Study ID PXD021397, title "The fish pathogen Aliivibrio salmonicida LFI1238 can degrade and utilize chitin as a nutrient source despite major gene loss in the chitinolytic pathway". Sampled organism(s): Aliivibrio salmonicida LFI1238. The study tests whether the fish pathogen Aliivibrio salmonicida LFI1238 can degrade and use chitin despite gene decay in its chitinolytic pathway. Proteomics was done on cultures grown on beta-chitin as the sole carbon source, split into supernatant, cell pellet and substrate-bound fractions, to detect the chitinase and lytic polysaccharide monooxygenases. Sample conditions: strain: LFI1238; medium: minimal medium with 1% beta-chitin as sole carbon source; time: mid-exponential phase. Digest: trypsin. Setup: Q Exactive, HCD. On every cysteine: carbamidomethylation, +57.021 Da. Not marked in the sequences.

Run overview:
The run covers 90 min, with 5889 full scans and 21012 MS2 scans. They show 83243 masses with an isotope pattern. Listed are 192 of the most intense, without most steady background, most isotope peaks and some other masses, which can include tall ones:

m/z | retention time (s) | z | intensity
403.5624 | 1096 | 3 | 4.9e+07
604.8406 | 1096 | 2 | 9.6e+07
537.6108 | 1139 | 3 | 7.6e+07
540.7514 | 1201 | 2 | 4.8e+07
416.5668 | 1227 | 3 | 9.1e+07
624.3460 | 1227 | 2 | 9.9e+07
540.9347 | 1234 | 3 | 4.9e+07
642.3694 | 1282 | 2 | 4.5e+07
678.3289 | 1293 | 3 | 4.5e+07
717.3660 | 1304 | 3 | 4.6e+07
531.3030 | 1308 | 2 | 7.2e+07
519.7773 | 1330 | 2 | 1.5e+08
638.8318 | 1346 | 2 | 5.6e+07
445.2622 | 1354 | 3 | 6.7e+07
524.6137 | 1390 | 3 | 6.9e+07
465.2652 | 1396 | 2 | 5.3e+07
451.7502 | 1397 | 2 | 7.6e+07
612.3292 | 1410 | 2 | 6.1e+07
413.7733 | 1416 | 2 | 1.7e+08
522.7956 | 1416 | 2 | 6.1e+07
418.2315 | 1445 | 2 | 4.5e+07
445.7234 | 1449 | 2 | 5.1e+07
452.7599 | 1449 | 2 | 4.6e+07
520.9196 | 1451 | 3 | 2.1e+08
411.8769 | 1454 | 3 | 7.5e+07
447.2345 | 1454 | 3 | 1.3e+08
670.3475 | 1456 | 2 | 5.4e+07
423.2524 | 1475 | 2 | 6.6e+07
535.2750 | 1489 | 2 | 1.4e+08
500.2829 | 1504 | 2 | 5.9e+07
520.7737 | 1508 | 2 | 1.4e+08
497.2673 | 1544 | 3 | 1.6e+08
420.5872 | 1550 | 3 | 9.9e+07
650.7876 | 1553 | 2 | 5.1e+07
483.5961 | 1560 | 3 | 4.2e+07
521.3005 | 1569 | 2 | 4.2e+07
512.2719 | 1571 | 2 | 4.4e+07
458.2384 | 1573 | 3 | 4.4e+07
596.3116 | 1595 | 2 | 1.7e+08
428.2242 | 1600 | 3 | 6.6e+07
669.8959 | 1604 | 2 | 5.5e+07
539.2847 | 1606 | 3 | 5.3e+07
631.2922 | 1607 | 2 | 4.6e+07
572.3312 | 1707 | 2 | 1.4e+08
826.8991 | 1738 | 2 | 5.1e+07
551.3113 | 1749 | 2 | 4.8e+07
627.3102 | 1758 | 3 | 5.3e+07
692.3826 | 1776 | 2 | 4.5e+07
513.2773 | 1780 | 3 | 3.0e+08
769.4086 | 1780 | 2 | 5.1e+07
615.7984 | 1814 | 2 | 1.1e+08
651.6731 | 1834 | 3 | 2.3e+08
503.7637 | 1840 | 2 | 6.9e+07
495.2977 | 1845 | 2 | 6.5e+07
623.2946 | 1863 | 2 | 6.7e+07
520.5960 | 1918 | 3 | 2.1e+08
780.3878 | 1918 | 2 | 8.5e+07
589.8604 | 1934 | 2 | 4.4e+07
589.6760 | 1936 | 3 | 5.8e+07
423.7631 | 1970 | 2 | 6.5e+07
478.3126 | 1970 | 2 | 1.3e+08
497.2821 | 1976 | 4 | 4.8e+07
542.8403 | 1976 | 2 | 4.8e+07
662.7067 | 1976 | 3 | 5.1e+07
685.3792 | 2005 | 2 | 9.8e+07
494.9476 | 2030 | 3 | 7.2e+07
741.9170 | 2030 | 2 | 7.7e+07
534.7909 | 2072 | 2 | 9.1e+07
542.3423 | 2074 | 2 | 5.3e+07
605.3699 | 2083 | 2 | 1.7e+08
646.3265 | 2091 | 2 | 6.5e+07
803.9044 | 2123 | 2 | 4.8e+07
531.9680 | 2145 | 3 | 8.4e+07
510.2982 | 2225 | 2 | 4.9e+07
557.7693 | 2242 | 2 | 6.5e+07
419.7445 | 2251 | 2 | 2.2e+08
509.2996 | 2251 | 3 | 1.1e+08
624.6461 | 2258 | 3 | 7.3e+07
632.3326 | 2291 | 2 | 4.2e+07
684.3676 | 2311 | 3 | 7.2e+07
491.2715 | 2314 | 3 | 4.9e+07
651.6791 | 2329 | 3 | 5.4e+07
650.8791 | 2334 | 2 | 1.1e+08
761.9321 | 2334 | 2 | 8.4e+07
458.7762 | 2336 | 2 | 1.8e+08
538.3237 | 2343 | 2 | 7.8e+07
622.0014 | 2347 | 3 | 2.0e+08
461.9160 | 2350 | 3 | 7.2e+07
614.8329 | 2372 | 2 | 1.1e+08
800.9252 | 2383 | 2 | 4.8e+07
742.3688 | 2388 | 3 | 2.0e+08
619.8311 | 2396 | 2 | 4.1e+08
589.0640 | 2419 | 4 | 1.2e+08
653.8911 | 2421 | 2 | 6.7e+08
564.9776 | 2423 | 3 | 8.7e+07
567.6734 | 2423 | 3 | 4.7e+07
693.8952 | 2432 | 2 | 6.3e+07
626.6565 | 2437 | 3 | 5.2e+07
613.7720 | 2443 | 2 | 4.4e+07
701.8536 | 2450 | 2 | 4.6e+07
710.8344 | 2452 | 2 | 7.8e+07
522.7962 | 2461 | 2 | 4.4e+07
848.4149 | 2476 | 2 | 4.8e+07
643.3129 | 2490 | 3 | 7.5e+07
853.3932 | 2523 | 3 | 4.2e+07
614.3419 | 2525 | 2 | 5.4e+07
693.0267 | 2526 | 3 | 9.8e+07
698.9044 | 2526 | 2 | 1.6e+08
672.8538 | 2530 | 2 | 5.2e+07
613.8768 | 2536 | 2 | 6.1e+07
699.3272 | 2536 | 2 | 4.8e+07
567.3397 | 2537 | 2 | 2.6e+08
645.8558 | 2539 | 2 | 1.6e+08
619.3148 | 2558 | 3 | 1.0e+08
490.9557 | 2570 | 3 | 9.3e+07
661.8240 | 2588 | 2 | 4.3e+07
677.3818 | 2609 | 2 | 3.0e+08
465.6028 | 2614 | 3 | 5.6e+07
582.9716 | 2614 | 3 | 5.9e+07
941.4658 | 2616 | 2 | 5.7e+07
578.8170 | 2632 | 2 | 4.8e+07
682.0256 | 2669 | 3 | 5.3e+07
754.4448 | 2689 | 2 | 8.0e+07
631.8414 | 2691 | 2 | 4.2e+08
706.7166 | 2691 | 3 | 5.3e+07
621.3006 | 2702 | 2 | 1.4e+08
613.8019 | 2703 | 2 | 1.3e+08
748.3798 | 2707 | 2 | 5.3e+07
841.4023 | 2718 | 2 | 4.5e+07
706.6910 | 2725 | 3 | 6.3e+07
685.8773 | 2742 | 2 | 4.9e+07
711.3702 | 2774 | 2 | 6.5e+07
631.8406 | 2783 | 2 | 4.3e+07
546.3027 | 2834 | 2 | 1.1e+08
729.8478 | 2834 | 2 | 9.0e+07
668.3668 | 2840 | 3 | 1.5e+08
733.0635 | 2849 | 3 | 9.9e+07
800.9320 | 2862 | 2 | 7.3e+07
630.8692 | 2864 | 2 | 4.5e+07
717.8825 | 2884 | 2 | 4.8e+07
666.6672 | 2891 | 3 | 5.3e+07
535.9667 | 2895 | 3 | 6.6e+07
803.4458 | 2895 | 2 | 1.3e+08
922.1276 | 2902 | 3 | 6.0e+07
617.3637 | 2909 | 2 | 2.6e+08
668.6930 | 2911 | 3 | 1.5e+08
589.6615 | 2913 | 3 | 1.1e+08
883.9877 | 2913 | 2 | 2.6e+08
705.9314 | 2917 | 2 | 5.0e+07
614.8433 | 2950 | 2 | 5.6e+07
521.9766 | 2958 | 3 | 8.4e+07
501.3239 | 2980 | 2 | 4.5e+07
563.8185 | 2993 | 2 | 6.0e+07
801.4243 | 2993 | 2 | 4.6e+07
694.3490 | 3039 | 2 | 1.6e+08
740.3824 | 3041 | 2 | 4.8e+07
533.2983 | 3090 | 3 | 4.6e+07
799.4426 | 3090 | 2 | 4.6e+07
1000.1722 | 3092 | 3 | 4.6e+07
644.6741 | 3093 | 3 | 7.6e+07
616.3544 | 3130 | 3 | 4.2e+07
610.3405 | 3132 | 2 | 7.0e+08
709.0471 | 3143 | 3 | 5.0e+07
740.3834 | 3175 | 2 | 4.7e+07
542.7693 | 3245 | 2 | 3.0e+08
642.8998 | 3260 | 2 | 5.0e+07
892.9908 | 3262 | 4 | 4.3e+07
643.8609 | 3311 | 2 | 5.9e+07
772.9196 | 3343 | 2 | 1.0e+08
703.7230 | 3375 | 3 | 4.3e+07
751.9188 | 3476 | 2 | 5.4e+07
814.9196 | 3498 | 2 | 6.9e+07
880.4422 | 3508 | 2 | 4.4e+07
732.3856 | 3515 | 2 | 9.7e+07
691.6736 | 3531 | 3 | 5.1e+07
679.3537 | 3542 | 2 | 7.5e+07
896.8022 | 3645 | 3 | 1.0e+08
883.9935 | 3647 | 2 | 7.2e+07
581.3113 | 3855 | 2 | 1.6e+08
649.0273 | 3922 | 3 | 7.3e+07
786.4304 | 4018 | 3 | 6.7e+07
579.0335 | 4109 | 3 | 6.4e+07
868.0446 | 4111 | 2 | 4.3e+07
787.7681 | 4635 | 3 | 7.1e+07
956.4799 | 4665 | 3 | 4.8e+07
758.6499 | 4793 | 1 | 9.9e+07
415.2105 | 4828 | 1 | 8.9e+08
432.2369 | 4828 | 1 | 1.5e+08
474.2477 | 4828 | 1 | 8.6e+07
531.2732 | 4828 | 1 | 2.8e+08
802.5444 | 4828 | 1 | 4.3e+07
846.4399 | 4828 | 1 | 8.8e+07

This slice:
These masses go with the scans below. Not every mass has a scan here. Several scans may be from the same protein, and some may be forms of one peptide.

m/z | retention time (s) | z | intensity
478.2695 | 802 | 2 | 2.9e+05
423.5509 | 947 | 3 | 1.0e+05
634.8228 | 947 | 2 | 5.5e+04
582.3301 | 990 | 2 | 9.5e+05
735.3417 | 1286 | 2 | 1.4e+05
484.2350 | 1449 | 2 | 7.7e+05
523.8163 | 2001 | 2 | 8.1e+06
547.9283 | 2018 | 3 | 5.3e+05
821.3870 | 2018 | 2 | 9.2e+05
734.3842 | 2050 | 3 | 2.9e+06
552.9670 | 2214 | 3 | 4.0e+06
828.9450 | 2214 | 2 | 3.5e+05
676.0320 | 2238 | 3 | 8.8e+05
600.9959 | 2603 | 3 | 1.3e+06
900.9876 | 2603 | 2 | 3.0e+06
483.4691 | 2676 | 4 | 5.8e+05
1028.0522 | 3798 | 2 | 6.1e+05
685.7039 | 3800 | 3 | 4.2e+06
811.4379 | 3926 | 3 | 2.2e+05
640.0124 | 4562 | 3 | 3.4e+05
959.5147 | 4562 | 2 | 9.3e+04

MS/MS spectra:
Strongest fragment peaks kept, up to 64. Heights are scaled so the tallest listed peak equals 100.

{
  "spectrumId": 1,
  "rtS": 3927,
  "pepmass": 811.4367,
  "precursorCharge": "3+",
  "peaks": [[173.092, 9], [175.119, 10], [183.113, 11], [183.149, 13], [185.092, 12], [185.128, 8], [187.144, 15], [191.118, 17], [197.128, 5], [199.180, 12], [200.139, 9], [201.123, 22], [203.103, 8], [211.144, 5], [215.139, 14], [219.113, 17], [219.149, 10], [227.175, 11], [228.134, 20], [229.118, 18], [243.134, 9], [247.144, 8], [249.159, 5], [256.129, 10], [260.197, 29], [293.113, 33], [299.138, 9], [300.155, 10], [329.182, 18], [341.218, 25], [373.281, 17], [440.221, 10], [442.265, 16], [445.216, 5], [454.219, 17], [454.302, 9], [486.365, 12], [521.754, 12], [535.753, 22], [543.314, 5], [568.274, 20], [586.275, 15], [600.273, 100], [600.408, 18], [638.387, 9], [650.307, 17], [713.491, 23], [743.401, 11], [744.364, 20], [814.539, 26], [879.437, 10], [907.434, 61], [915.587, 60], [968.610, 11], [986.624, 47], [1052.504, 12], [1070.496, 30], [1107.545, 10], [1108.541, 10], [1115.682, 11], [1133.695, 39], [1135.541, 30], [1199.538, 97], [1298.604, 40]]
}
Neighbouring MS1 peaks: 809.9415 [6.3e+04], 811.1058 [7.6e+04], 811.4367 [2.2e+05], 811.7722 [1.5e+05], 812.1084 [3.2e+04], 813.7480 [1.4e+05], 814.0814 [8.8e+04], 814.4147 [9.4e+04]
Ion assignments: {"internal-AT": 173.09, "internal-PL-CO": 183.15, "internal-TT-H2O": 185.09, "y3++": 187.14, "internal-FA-CO": 191.12, "internal-TL-H2O": 197.13, "internal-LL-CO": 199.18, "internal-LN-CO": 200.14, "internal-EV-CO": 201.12, "internal-TT": 203.10, "internal-PL": 211.14, "internal-TL": 215.14, "internal-FA": 219.11, "internal-VF-CO": 219.15, "internal-LL": 227.18, "internal-LN": 228.13, "internal-EV": 229.12, "internal-VF": 247.14, "y2": 260.20, "internal-YE": 293.11, "internal-TLN": 329.18, "internal-LNL": 341.22, "y3": 373.28, "internal-TLNL": 442.27, "b7-H2O++": 445.22, "b7++": 454.22, "internal-LNLL": 454.30, "y4": 486.37, "b8++": 535.75, "b9++": 600.27, "y5": 600.41, "y6": 713.49, "b6": 744.36, "y7": 814.54, "a7": 879.44, "b7": 907.43, "y8": 915.59, "y9-H2O": 968.61, "y9": 986.62, "b8": 1070.50, "y10-H2O": 1115.68, "y10": 1133.70, "b9-CH4SO": 1135.54, "b9": 1199.54, "b10": 1298.60}
Proposed peptides:
  M(+15.99)PLRETYYEVFATTLNLLIK selected as M+1 (high)

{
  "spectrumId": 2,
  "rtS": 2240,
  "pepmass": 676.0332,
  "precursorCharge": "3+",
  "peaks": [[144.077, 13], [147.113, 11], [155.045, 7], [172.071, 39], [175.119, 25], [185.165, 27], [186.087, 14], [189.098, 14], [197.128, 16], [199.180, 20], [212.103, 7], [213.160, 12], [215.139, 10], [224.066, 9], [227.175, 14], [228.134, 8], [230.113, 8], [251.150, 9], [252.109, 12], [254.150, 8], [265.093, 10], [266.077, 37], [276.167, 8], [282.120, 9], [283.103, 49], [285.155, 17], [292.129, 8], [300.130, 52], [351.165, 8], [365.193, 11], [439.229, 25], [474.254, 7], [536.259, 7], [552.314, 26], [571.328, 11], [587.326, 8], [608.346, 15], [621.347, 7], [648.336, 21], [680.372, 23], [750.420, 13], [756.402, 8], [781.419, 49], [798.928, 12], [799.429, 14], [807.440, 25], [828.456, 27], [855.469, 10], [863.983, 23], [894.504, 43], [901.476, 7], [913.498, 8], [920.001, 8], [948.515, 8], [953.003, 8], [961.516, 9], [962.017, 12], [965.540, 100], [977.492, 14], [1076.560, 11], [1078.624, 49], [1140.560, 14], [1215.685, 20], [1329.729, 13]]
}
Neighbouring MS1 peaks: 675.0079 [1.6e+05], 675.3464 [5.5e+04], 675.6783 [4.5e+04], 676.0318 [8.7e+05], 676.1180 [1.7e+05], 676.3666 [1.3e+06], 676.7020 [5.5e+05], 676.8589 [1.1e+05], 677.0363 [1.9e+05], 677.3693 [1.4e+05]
Ion assignments: {"a2": 144.08, "b2-NH3": 155.05, "b2": 172.07, "y1": 175.12, "internal-GQ": 186.09, "internal-LT-H2O": 197.13, "internal-TQ-H2O": 212.10, "internal-LT": 215.14, "internal-LN": 228.13, "internal-TQ": 230.11, "internal-HL": 251.15, "internal-NH": 252.11, "y2": 276.17, "b3-H2O": 282.12, "b3-NH3": 283.10, "internal-LNG": 285.16, "b3": 300.13, "internal-LNH": 365.19, "y3": 439.23, "y4": 552.31, "y10++": 608.35, "y5": 680.37, "y13++": 750.42, "y6": 781.42, "y14-NH3++": 798.93, "y14-NH3++ 13C": 799.43, "y14++": 807.44, "y15-NH3++": 855.47, "y15++": 863.98, "y7": 894.50, "y8-NH3": 948.52, "y8": 965.54, "y9": 1078.62, "y10": 1215.69, "y11": 1329.73}
Proposed peptides:
  NGQLNGLNHLALTQLYTR (high)

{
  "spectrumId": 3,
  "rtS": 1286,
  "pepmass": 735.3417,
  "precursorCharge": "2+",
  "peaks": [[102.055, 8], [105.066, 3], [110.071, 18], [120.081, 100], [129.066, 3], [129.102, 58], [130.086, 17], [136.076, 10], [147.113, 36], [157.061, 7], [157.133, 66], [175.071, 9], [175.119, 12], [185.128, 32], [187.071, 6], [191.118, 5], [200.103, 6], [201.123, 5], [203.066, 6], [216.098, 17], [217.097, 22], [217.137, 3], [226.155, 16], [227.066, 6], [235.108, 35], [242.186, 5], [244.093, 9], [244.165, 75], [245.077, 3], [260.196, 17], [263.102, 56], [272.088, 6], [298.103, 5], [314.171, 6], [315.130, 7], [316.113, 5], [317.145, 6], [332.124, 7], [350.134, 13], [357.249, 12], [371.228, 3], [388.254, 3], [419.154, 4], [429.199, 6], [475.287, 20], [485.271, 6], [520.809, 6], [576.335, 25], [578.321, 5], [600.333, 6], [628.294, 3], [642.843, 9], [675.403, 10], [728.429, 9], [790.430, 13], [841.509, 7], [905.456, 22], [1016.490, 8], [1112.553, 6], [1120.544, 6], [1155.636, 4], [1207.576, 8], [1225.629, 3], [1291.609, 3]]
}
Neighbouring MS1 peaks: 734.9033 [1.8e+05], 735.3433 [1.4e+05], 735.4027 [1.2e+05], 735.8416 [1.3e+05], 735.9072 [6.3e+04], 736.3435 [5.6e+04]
Ion assignments: {"imm. F": 120.08, "y1-H2O": 129.10, "y1-NH3": 130.09, "y1": 147.11, "internal-SS-H2O": 157.06, "internal-SS": 175.07, "internal-VT": 201.12, "internal-DS": 203.07, "internal-SQ": 216.10, "a2": 235.11, "y2-H2O": 242.19, "internal-QD": 244.09, "y2": 260.20, "b2": 263.10, "internal-TSQ": 317.15, "b3-H2O": 332.12, "b3": 350.13, "y3-NH3": 371.23, "y3": 388.25, "b4-H2O": 419.15, "y4": 475.29, "y5": 576.34, "y6": 675.40, "y7": 790.43, "y8": 905.46, "y9-NH3": 1016.49, "y10": 1120.54, "y11": 1207.58}
Proposed peptides:
  FDSSQDDVTSQIK (high)
Further peaks fit a co-eluting peptide: AIEDAQLKQDLPK, charge 2, m/z 734.90; its peaks: b2 185.13, y2 244.17, b3 314.17, y3 357.25, b4 429.20, y5 600.33, b6 628.29, y6 728.43, y7 841.51, b10 1112.55, y10 1155.64

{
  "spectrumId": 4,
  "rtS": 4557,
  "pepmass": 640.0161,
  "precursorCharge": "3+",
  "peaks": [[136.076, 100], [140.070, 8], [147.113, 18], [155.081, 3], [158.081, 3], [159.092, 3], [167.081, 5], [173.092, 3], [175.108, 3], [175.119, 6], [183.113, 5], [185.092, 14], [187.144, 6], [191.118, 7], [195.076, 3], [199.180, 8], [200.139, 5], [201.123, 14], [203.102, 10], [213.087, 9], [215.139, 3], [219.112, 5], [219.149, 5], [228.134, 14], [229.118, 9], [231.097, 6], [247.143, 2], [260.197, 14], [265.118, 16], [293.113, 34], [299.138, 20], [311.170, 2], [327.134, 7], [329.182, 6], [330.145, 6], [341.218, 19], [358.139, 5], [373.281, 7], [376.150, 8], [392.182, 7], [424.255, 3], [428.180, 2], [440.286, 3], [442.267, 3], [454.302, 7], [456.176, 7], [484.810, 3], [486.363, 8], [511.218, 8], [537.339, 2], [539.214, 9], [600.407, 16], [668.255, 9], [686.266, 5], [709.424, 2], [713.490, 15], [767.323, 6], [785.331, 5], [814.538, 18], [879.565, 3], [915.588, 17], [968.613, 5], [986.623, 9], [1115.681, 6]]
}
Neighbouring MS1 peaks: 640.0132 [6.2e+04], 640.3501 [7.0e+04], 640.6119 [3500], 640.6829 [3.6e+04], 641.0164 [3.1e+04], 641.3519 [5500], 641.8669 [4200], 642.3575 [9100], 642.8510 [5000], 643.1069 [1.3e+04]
Ion assignments: {"imm. Y": 136.08, "y1": 147.11, "internal-AT-H2O": 155.08, "internal-AT": 173.09, "y3++": 187.14, "internal-FA-CO": 191.12, "internal-LN-CO": 200.14, "internal-EV-CO": 201.12, "a2": 203.10, "b2-H2O": 213.09, "internal-TL": 215.14, "internal-FA": 219.11, "internal-VF-CO": 219.15, "internal-LN": 228.13, "internal-EV": 229.12, "b2": 231.10, "internal-VF": 247.14, "y2": 260.20, "internal-TY": 265.12, "internal-YE": 293.11, "internal-YY-CO": 299.14, "internal-TLN-H2O": 311.17, "internal-YY": 327.13, "internal-TLN": 329.18, "internal-LNL": 341.22, "y3": 373.28, "b3-H2O": 376.15, "internal-YEV": 392.18, "internal-TYY": 428.18, "internal-TLNL": 442.27, "internal-LNLL": 454.30, "internal-YYE": 456.18, "y9-H2O++": 484.81, "y4": 486.36, "b4-H2O": 539.21, "y5": 600.41, "b5-H2O": 668.26, "b5": 686.27, "y6": 713.49, "b6-H2O": 767.32, "b6": 785.33, "y7": 814.54, "y8": 915.59, "y9-H2O": 968.61, "y9": 986.62, "y10-H2O": 1115.68}
Proposed peptides:
  ETYYEVFATTLNLLIK (fairly high)

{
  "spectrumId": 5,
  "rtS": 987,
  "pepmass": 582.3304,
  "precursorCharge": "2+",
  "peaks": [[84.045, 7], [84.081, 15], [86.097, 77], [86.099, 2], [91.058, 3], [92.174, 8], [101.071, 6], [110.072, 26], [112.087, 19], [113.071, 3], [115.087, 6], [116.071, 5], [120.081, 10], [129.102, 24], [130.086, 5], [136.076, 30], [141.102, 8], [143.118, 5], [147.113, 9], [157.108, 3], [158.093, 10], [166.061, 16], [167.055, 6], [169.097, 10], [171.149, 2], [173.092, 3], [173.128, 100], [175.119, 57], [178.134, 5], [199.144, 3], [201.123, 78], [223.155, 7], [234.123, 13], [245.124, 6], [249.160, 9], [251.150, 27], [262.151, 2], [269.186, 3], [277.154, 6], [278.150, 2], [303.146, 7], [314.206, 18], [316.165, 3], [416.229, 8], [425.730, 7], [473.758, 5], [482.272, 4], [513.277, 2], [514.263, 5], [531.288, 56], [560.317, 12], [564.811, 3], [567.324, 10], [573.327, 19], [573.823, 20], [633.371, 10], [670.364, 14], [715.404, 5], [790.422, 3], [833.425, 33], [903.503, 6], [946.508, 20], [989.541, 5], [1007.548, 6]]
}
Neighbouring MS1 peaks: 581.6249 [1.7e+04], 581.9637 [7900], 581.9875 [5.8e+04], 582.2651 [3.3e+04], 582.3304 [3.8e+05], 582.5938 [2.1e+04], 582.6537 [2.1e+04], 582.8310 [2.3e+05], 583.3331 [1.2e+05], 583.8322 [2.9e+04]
Ion assignments: {"imm. L/I": 86.10, "imm. R-NH3": 112.09, "imm. Y": 136.08, "internal-PA-CO": 141.10, "y1-H2O": 157.11, "y1-NH3": 158.09, "internal-PA": 169.10, "internal-AT": 173.09, "a2": 173.13, "y1": 175.12, "b2": 201.12, "y2-NH3": 245.12, "internal-LY-CO": 249.16, "y2": 262.15, "internal-LY": 277.15, "b3": 314.21, "y4-H2O": 416.23, "y7++": 425.73, "y8-NH3++": 473.76, "y8++": 482.27, "y5-H2O": 513.28, "y5-NH3": 514.26, "y5": 531.29, "p-H2O++": 573.33, "p-H2O++ 13C": 573.82, "b5": 633.37, "y6-NH3": 670.36, "y7-NH3": 833.43, "y8-NH3": 946.51, "b9": 989.54}
Proposed peptides:
  SLLYRPATSR (high)

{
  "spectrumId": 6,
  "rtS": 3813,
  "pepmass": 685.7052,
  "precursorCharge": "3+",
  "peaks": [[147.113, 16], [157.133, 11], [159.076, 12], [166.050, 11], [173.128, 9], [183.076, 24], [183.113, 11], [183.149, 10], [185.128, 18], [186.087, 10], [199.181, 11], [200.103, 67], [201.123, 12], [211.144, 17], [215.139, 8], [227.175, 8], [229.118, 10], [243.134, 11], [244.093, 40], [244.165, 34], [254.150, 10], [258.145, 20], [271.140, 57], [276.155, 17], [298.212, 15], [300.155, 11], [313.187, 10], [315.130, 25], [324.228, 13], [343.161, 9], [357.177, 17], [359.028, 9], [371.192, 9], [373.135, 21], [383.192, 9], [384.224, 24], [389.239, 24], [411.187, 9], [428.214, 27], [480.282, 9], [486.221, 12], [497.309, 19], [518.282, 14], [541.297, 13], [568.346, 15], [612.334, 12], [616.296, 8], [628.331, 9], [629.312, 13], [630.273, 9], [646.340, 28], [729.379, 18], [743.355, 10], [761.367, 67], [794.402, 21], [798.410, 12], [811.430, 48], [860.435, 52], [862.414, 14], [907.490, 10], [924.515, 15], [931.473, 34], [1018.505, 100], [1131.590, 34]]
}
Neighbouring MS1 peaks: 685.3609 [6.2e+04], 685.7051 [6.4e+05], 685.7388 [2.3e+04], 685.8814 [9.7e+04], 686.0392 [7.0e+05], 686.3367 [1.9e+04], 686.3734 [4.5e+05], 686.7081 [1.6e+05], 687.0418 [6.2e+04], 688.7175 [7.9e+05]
Ion assignments: {"y1": 147.11, "internal-AL-CO": 157.13, "internal-SA": 159.08, "internal-IS-CO": 173.13, "b2-NH3": 183.08, "internal-IS-H2O": 183.11, "internal-AL": 185.13, "internal-AN": 186.09, "internal-LL-CO": 199.18, "b2": 200.10, "internal-IS": 201.12, "internal-EL-CO": 215.14, "internal-LL": 227.18, "internal-EL": 243.13, "internal-NE": 244.09, "y2-H2O": 258.15, "b3": 271.14, "y2": 276.16, "internal-ALL": 298.21, "internal-QAL": 313.19, "internal-ANE": 315.13, "internal-VDQ": 343.16, "internal-NEL": 357.18, "internal-QEL": 371.19, "internal-DQE": 373.14, "b4": 384.22, "y3": 389.24, "internal-LANE": 428.21, "b5-NH3": 480.28, "internal-DQEL": 486.22, "b5": 497.31, "y4": 518.28, "b6": 568.35, "y5-H2O": 628.33, "y5-NH3": 629.31, "y5": 646.34, "y6-H2O": 743.36, "y6": 761.37, "b8-NH3": 794.40, "b8": 811.43, "y7": 860.44, "b9-NH3": 907.49, "b9": 924.52, "y8": 931.47, "y9": 1018.51, "y10": 1131.59}
Proposed peptides:
  AQALLANELISAVDQELEK (high)

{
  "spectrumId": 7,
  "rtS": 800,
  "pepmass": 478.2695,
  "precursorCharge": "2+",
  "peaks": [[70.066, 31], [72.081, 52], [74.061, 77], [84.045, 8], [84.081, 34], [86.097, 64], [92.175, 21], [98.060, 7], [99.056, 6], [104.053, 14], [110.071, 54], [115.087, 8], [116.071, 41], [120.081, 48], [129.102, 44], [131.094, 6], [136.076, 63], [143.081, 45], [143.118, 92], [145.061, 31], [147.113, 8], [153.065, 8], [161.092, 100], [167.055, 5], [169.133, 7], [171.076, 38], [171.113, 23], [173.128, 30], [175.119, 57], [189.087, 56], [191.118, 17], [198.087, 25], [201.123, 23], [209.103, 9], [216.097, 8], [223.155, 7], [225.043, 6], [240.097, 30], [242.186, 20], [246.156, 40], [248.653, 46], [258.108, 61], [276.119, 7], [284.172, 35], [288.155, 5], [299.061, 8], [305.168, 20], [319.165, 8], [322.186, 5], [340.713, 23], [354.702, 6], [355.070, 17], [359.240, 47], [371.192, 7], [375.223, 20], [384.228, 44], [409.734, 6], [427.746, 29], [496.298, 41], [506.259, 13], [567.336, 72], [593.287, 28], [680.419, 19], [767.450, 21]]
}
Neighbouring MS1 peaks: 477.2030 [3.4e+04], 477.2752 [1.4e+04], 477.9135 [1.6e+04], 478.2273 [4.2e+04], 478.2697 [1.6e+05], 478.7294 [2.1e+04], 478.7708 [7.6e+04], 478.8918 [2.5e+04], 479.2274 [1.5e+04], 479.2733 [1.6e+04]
Ion assignments: {"a1": 74.06, "imm. L/I": 86.10, "imm. H": 110.07, "a2": 161.09, "b2-H2O": 171.08, "internal-SL-CO": 173.13, "y1": 175.12, "b2": 189.09, "internal-SL": 201.12, "internal-AH": 209.10, "y2": 246.16, "y4++": 248.65, "b3-H2O": 258.11, "b3": 276.12, "y5++": 284.17, "internal-SSL": 288.16, "internal-LAH": 322.19, "y6++": 340.71, "y3": 359.24, "b4-H2O": 371.19, "y7-H2O++": 375.22, "y7++": 384.23, "y8++": 427.75, "y4": 496.30, "y5": 567.34, "y6": 680.42, "y7": 767.45}
Proposed peptides:
  TSSLAHIAR (high)

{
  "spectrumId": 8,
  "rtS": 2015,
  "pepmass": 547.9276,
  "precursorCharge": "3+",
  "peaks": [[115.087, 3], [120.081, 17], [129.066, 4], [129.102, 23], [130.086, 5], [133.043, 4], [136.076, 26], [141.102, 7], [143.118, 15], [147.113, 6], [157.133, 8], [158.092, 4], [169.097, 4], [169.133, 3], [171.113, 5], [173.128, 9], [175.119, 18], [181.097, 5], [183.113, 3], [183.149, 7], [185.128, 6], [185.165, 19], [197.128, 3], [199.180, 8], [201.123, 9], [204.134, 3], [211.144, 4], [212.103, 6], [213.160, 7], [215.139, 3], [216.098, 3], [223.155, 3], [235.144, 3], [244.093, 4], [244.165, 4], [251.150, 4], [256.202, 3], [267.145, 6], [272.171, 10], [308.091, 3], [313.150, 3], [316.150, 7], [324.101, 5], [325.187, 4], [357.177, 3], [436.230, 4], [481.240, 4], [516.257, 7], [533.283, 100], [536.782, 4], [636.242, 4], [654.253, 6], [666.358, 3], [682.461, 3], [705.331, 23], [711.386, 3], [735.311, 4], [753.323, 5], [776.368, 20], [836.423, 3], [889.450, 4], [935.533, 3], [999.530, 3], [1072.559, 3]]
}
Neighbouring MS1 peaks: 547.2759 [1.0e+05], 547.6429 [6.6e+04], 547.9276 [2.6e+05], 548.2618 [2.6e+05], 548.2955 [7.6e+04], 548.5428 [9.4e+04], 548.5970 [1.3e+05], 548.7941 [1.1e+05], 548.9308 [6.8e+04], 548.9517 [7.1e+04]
Ion assignments: {"imm. F": 120.08, "internal-AG": 129.07, "imm. C(cam)": 133.04, "imm. Y": 136.08, "internal-LA-CO": 157.13, "y1-NH3": 158.09, "y1": 175.12, "internal-LA": 185.13, "internal-VL-CO": 185.17, "internal-PN": 212.10, "internal-VL": 213.16, "internal-AGD": 244.09, "y4++": 267.15, "b2": 324.10, "internal-LAGD": 357.18, "y3": 436.23, "y4-NH3": 516.26, "y4": 533.28, "b6-H2O": 636.24, "b6": 654.25, "y6": 705.33, "b7-H2O": 735.31, "b7": 753.32, "y7": 776.37, "y8": 889.45}
Proposed peptides:
  YCSSVGVLAGDPNFR (high)

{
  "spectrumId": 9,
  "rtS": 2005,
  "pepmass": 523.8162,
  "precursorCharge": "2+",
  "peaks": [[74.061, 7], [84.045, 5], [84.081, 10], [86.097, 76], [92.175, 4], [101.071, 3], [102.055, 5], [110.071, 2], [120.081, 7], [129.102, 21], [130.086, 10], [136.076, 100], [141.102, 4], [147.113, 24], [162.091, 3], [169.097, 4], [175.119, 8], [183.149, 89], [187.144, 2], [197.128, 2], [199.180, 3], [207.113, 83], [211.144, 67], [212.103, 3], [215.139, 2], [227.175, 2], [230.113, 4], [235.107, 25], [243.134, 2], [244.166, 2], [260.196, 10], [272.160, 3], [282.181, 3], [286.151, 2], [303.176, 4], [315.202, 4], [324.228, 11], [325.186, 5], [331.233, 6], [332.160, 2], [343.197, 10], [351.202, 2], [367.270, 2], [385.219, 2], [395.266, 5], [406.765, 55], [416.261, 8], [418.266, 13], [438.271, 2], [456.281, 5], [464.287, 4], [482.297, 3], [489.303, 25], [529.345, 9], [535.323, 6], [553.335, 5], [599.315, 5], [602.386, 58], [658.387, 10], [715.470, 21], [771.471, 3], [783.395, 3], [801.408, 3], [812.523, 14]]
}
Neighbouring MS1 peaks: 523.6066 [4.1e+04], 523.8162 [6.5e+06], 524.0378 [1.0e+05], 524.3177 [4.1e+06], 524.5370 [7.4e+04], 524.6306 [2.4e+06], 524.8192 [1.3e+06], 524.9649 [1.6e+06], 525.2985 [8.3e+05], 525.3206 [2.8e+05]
Ion assignments: {"imm. K-NH3": 84.08, "imm. L/I": 86.10, "y1-H2O": 129.10, "y1-NH3": 130.09, "imm. Y": 136.08, "internal-AP-CO": 141.10, "y1": 147.11, "internal-AP": 169.10, "internal-PL-CO": 183.15, "internal-LI-CO": 199.18, "a2": 207.11, "internal-PL": 211.14, "internal-ASA-H2O": 212.10, "internal-LI": 227.18, "internal-ASA": 230.11, "b2": 235.11, "y2": 260.20, "internal-IAS": 272.16, "internal-APL": 282.18, "internal-PLI": 324.23, "y3": 331.23, "b3": 332.16, "internal-IASA": 343.20, "internal-APLI": 395.27, "y8++": 406.77, "y4": 418.27, "internal-PLIAS": 482.30, "y5": 489.30, "internal-PLIASA": 553.34, "y6": 602.39, "y7": 715.47, "y8": 812.52}
Proposed peptides:
  YAPLIASALK (high)
Further peaks fit a co-eluting peptide: LRDVDTTIELLQR, charge 3, m/z 524.63; its peaks: y1 175.12, y2 303.18, b3 385.22, y3 416.26, y4 529.35, b5 599.32, y5 658.39, y6 771.47, b7 801.41

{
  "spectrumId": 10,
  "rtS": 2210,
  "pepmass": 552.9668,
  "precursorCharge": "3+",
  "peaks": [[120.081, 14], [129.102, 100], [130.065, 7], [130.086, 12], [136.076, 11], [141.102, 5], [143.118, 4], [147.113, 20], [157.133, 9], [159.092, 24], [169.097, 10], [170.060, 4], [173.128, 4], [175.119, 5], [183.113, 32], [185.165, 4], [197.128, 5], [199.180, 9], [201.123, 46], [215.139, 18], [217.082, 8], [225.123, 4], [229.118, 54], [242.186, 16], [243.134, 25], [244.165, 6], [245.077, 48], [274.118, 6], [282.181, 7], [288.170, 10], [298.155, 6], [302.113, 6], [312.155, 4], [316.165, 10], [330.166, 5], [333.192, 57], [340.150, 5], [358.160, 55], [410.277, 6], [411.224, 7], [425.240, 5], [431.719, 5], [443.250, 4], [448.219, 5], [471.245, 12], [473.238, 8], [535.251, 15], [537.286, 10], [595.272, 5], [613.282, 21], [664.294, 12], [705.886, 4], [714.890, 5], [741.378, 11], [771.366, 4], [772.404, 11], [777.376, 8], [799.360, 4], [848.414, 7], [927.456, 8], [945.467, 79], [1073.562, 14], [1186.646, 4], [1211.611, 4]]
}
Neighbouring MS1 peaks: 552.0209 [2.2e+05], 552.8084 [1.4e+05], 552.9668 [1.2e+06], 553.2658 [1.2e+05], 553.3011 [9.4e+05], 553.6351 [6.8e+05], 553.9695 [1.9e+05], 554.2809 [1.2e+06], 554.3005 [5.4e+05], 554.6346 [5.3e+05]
Ion assignments: {"y1-H2O": 129.10, "y1-NH3": 130.09, "internal-PA-CO": 141.10, "y1": 147.11, "imm. W": 159.09, "internal-PA": 169.10, "a2": 201.12, "internal-EL-CO": 215.14, "internal-ES": 217.08, "internal-EL-H2O": 225.12, "b2": 229.12, "internal-IK": 242.19, "internal-EL": 243.13, "internal-DE": 245.08, "internal-DW-CO": 274.12, "internal-PAL": 282.18, "internal-DW": 302.11, "y2-NH3": 316.17, "a3": 330.17, "y2": 333.19, "b3-H2O": 340.15, "b3": 358.16, "internal-IKPA": 410.28, "internal-PALE": 411.22, "a4": 443.25, "y3": 448.22, "b4": 471.25, "y8++": 473.24, "y4": 535.25, "y9++": 537.29, "internal-PALESD": 613.28, "y5": 664.29, "y12-H2O++": 705.89, "y12++": 714.89, "y13++": 772.40, "y6": 777.38, "y7": 848.41, "y8-H2O": 927.46, "y8": 945.47, "y9": 1073.56, "y10": 1186.65}
Proposed peptides:
  LDELIKPALESDWK (high)

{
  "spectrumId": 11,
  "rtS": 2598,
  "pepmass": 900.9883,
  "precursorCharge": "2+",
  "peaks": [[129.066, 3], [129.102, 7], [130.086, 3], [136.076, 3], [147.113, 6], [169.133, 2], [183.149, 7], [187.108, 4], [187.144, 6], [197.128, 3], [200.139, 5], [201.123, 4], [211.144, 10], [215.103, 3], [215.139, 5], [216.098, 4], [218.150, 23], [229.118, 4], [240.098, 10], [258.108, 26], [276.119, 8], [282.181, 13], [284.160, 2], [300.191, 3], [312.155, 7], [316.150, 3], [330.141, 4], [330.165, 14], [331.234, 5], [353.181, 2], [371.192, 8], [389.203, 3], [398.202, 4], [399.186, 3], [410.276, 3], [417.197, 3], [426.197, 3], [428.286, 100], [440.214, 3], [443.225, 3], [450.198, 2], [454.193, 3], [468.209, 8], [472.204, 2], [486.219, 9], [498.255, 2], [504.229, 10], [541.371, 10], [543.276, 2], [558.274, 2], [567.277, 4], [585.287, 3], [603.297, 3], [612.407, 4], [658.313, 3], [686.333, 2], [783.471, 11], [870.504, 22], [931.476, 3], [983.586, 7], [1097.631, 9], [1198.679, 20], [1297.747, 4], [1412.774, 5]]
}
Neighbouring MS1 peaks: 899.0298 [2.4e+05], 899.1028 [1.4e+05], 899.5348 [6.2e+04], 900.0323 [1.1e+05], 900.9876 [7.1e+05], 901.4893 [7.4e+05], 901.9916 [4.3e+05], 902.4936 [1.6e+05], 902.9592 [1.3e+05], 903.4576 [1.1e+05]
Ion assignments: {"y1-H2O": 129.10, "y1-NH3": 130.09, "y1": 147.11, "internal-LP-CO": 183.15, "internal-DV-CO": 187.11, "internal-TL-CO": 187.14, "internal-TL-H2O": 197.13, "y2-H2O": 200.14, "y2-NH3": 201.12, "internal-LP": 211.14, "internal-DV": 215.10, "internal-TL": 215.14, "internal-TN": 216.10, "y2": 218.15, "internal-LD": 229.12, "b3-H2O": 258.11, "b3": 276.12, "internal-ALP": 282.18, "internal-TLD-H2O": 312.16, "internal-DVT": 316.15, "internal-SGNA": 330.14, "internal-TLD": 330.17, "y3": 331.23, "b4-H2O": 371.19, "b4": 389.20, "y4-H2O": 410.28, "internal-STLD": 417.20, "y4": 428.29, "b5-H2O": 486.22, "b5": 504.23, "y5": 541.37, "b6-H2O": 585.29, "b6": 603.30, "y6": 612.41, "b7-H2O": 686.33, "y8": 783.47, "y9": 870.50, "b9": 931.48, "y10": 983.59, "y11": 1097.63, "y12": 1198.68, "y13": 1297.75, "y14": 1412.77}
Proposed peptides:
  SSTLDVTNLSGNALPLAK (high)

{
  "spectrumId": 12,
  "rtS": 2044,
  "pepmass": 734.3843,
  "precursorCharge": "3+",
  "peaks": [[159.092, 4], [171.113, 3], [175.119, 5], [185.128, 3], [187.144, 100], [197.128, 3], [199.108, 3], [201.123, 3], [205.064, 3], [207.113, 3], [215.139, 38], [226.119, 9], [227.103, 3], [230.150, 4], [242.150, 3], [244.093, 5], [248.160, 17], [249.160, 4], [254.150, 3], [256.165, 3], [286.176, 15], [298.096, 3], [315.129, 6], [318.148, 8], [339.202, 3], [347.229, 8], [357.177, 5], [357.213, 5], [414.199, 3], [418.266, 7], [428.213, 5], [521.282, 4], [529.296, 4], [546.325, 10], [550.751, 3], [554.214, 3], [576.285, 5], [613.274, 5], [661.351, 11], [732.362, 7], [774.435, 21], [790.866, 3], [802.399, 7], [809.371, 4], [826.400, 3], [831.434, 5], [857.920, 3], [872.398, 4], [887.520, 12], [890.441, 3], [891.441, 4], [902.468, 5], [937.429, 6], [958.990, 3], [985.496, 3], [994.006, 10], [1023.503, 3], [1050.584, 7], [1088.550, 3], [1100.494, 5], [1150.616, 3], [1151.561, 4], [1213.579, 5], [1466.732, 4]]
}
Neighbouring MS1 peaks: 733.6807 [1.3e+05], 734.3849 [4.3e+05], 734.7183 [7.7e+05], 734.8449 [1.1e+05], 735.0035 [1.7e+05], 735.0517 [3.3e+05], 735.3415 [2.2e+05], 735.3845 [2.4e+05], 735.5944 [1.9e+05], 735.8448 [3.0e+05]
Ion assignments: {"internal-AV": 171.11, "internal-LA": 185.13, "a2": 187.14, "b2-H2O": 197.13, "y4-NH3++": 201.12, "b2": 215.14, "y2-H2O": 230.15, "internal-LQ": 242.15, "internal-DQ": 244.09, "y2": 248.16, "internal-LAA": 256.17, "b3": 286.18, "internal-HC": 298.10, "internal-DQA": 315.13, "b4-H2O": 339.20, "y3": 347.23, "internal-LDQ": 357.18, "b4": 357.21, "internal-DQAV": 414.20, "y4": 418.27, "internal-LDQA": 428.21, "y5-NH3": 529.30, "y5": 546.33, "internal-QHCQ": 554.21, "b10++": 576.29, "y6": 661.35, "y7": 774.44, "y13++": 802.40, "y14-NH3++": 857.92, "y8": 887.52, "y17-NH3++": 985.50, "y17++": 994.01, "b9": 1023.50, "y9": 1050.58, "b10": 1151.56, "y12": 1466.73}
Proposed peptides:
  TLAALQHCQQYILDQAVTK (high)

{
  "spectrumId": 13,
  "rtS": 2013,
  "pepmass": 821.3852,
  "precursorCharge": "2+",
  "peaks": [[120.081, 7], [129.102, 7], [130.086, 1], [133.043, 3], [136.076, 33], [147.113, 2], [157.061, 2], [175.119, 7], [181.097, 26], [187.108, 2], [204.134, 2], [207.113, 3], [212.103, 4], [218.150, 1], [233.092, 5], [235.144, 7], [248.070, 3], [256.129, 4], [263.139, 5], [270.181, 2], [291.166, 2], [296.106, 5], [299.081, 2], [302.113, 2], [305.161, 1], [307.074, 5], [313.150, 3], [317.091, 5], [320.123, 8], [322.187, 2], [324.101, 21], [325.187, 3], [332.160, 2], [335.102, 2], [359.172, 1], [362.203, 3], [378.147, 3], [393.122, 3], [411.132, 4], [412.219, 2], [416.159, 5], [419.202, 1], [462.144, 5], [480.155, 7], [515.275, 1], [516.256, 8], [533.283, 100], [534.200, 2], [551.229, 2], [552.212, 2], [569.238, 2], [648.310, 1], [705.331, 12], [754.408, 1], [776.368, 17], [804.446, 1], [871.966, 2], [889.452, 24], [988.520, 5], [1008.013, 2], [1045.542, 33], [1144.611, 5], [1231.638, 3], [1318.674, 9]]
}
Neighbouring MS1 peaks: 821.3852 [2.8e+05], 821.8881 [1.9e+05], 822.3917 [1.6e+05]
Same neutral mass as scan 8, in a different charge state and at about the same time. The peaks in common include that scan's b2, y1, y4, y6, y7 and y8.
Ion assignments: {"imm. F": 120.08, "imm. C(cam)": 133.04, "imm. Y": 136.08, "y1": 175.12, "internal-SV": 187.11, "internal-PN": 212.10, "internal-CS": 248.07, "internal-GVL": 270.18, "a2": 296.11, "y2-NH3": 305.16, "internal-CSS-H2O": 317.09, "y2": 322.19, "b2": 324.10, "internal-CSS": 335.10, "internal-PNF": 359.17, "b3-H2O": 393.12, "b3": 411.13, "y3-NH3": 419.20, "b4-H2O": 480.16, "y4-H2O": 515.28, "y4-NH3": 516.26, "y4": 533.28, "y5": 648.31, "y6": 705.33, "y7": 776.37, "y8": 889.45, "y9": 988.52, "y10": 1045.54, "y11": 1144.61, "y12": 1231.64, "y13": 1318.67}
Proposed peptides:
  YCSSVGVLAGDPNFR (high)

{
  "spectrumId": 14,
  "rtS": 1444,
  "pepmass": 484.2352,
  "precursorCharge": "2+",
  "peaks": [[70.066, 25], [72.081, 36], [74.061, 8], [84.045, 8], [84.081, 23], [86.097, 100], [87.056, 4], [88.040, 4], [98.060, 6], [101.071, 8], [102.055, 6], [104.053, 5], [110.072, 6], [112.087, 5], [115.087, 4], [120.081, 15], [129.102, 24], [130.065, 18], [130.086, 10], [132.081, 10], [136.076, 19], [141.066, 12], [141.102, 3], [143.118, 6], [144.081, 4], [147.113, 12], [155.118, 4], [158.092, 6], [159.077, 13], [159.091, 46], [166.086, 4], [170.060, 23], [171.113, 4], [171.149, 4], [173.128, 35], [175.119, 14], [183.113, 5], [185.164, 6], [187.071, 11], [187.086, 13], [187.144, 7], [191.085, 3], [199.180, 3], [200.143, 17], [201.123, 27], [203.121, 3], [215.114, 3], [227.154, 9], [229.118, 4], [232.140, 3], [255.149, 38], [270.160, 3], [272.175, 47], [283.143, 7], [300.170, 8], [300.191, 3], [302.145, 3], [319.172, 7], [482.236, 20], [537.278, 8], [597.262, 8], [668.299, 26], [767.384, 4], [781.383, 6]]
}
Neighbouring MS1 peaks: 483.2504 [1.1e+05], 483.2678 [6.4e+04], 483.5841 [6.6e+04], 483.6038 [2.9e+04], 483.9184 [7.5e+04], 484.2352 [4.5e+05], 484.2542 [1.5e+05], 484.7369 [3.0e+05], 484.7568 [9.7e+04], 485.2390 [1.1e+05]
Ion assignments: {"imm. L/I": 86.10, "imm. D": 88.04, "imm. R-NH3": 112.09, "imm. Y": 136.08, "y1-NH3": 158.09, "imm. W": 159.09, "y1": 175.12, "y2-NH3": 215.11, "y2": 232.14, "a2": 272.18, "b2": 300.17, "y3-NH3": 302.15, "y3": 319.17, "y4": 482.24, "y5": 597.26, "y6": 668.30, "y7": 781.38}
Proposed peptides:
  WLADYSGR (high)

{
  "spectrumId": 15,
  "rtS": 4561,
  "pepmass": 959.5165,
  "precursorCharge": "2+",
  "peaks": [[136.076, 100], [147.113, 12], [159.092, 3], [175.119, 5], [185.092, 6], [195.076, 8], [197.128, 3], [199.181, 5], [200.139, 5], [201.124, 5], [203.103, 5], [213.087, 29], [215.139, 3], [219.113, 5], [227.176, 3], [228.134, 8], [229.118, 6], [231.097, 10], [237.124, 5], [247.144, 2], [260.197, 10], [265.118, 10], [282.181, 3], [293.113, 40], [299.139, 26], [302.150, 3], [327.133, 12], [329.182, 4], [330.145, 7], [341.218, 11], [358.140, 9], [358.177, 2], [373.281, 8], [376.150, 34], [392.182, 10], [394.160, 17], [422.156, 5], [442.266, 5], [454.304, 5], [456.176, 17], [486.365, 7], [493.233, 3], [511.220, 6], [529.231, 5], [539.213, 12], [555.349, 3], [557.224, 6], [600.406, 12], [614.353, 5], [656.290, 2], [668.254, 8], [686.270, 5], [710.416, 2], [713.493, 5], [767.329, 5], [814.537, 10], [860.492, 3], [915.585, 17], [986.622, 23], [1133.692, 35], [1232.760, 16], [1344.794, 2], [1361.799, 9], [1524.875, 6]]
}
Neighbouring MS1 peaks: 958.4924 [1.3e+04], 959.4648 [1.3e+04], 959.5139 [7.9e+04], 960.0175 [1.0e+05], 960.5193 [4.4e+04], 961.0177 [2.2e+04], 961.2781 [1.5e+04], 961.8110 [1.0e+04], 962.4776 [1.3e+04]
Same neutral mass as scan 4, in a different charge state and at about the same time. The peaks in common include that scan's y2, y3, y4, y5, y6, y7, y8 and y9.
Ion assignments: {"imm. Y": 136.08, "y1": 147.11, "internal-TL-H2O": 197.13, "internal-LL-CO": 199.18, "internal-LN-CO": 200.14, "internal-EV-CO": 201.12, "a2": 203.10, "b2-H2O": 213.09, "internal-TL": 215.14, "internal-FA": 219.11, "internal-LL": 227.18, "internal-LN": 228.13, "internal-EV": 229.12, "b2": 231.10, "internal-TY-CO": 237.12, "internal-VF": 247.14, "y2": 260.20, "internal-TY": 265.12, "internal-YE": 293.11, "internal-YY-CO": 299.14, "internal-YY": 327.13, "internal-TLN": 329.18, "internal-LNL": 341.22, "y3": 373.28, "b3-H2O": 376.15, "internal-YEV": 392.18, "b3": 394.16, "internal-TLNL": 442.27, "internal-LNLL": 454.30, "internal-YYE": 456.18, "y4": 486.37, "a4": 529.23, "b4-H2O": 539.21, "b4": 557.22, "y5": 600.41, "b5-H2O": 668.25, "b5": 686.27, "y6": 713.49, "b6-H2O": 767.33, "y7": 814.54, "y8": 915.59, "y9": 986.62, "y10": 1133.69, "y11": 1232.76, "y12": 1361.80, "y13": 1524.88}
Proposed peptides:
  ETYYEVFATTLNLLIK (high)

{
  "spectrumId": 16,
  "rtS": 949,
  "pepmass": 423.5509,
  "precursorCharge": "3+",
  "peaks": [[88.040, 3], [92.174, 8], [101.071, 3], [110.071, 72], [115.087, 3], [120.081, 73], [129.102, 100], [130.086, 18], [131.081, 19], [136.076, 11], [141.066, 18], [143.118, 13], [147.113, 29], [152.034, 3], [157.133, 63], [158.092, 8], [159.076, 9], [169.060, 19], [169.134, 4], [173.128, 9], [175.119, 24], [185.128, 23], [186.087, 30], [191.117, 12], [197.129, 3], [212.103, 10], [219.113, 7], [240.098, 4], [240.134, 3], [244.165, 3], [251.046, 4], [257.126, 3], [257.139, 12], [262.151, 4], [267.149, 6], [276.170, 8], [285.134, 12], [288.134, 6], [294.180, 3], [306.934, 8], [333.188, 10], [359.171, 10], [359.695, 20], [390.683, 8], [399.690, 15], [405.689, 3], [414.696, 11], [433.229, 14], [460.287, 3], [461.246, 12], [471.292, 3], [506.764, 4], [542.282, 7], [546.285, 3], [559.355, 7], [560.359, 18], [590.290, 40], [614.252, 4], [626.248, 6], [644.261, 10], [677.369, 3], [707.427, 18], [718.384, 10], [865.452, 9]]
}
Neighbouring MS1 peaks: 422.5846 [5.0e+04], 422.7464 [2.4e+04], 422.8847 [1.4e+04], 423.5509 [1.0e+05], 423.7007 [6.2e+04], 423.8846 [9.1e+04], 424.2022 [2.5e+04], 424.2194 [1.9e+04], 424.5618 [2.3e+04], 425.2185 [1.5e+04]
Ion assignments: {"imm. Q": 101.07, "imm. F": 120.08, "a2": 158.09, "b2-NH3": 169.06, "y1": 175.12, "b2": 186.09, "b3-NH3": 240.10, "b3": 257.13, "y2": 262.15, "y3": 333.19, "y6++": 359.70, "y7++": 433.23, "y4": 461.25, "y8++": 506.76, "y9++": 542.28, "y5": 590.29, "y6": 718.38, "y7": 865.45}
Proposed peptides:
  ANAFFKEQASR (high)

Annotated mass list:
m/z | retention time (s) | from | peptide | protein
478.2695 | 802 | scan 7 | TSSLAHIAR | Exported protein (B6EHY9)
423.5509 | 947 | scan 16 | ANAFFKEQASR | Exported protein (B6EHY9)
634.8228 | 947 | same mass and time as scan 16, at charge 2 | ANAFFKEQASR | Exported protein (B6EHY9)
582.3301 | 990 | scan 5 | SLLYRPATSR | Exported protein (B6EHY9)
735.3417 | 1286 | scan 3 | FDSSQDDVTSQIK | Exported protein (B6EHY9)
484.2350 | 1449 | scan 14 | WLADYSGR | Exported protein (B6EHY9)
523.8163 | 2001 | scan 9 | YAPLIASALK | Exported protein (B6EHY9)
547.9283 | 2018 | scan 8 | YCSSVGVLAGDPNFR | Exported protein (B6EHY9)
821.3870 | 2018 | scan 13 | YCSSVGVLAGDPNFR | Exported protein (B6EHY9)
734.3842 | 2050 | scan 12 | TLAALQHCQQYILDQAVTK | Exported protein (B6EHY9)
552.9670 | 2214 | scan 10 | LDELIKPALESDWK | Exported protein (B6EHY9)
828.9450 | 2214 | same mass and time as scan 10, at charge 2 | LDELIKPALESDWK | Exported protein (B6EHY9)
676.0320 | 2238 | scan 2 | NGQLNGLNHLALTQLYTR | Exported protein (B6EHY9)
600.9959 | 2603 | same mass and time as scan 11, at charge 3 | SSTLDVTNLSGNALPLAK | Exported protein (B6EHY9)
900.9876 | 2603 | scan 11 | SSTLDVTNLSGNALPLAK | Exported protein (B6EHY9)
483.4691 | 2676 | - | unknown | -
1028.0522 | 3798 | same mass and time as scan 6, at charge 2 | AQALLANELISAVDQELEK | Exported protein (B6EHY9)
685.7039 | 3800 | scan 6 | AQALLANELISAVDQELEK | Exported protein (B6EHY9)
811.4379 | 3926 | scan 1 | M(+15.99)PLRETYYEVFATTLNLLIK selected as M+1 | Exported protein (B6EHY9)
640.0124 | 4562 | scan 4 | ETYYEVFATTLNLLIK | Exported protein (B6EHY9)
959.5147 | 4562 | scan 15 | ETYYEVFATTLNLLIK | Exported protein (B6EHY9)

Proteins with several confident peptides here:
- Scans 1, 2, 3, 4, 5, 6, 7, 8, 9, 10, 11, 12, 13, 14, 15 and 16: 14 peptides of Exported protein (VSAL_I0883, B6EHY9). These scans cover residues 248-266, 323-341, 347-364, 411-421, 430-439, 454-468, 483-515, 588-604, 616-629 and 650-677 of its 863 residues.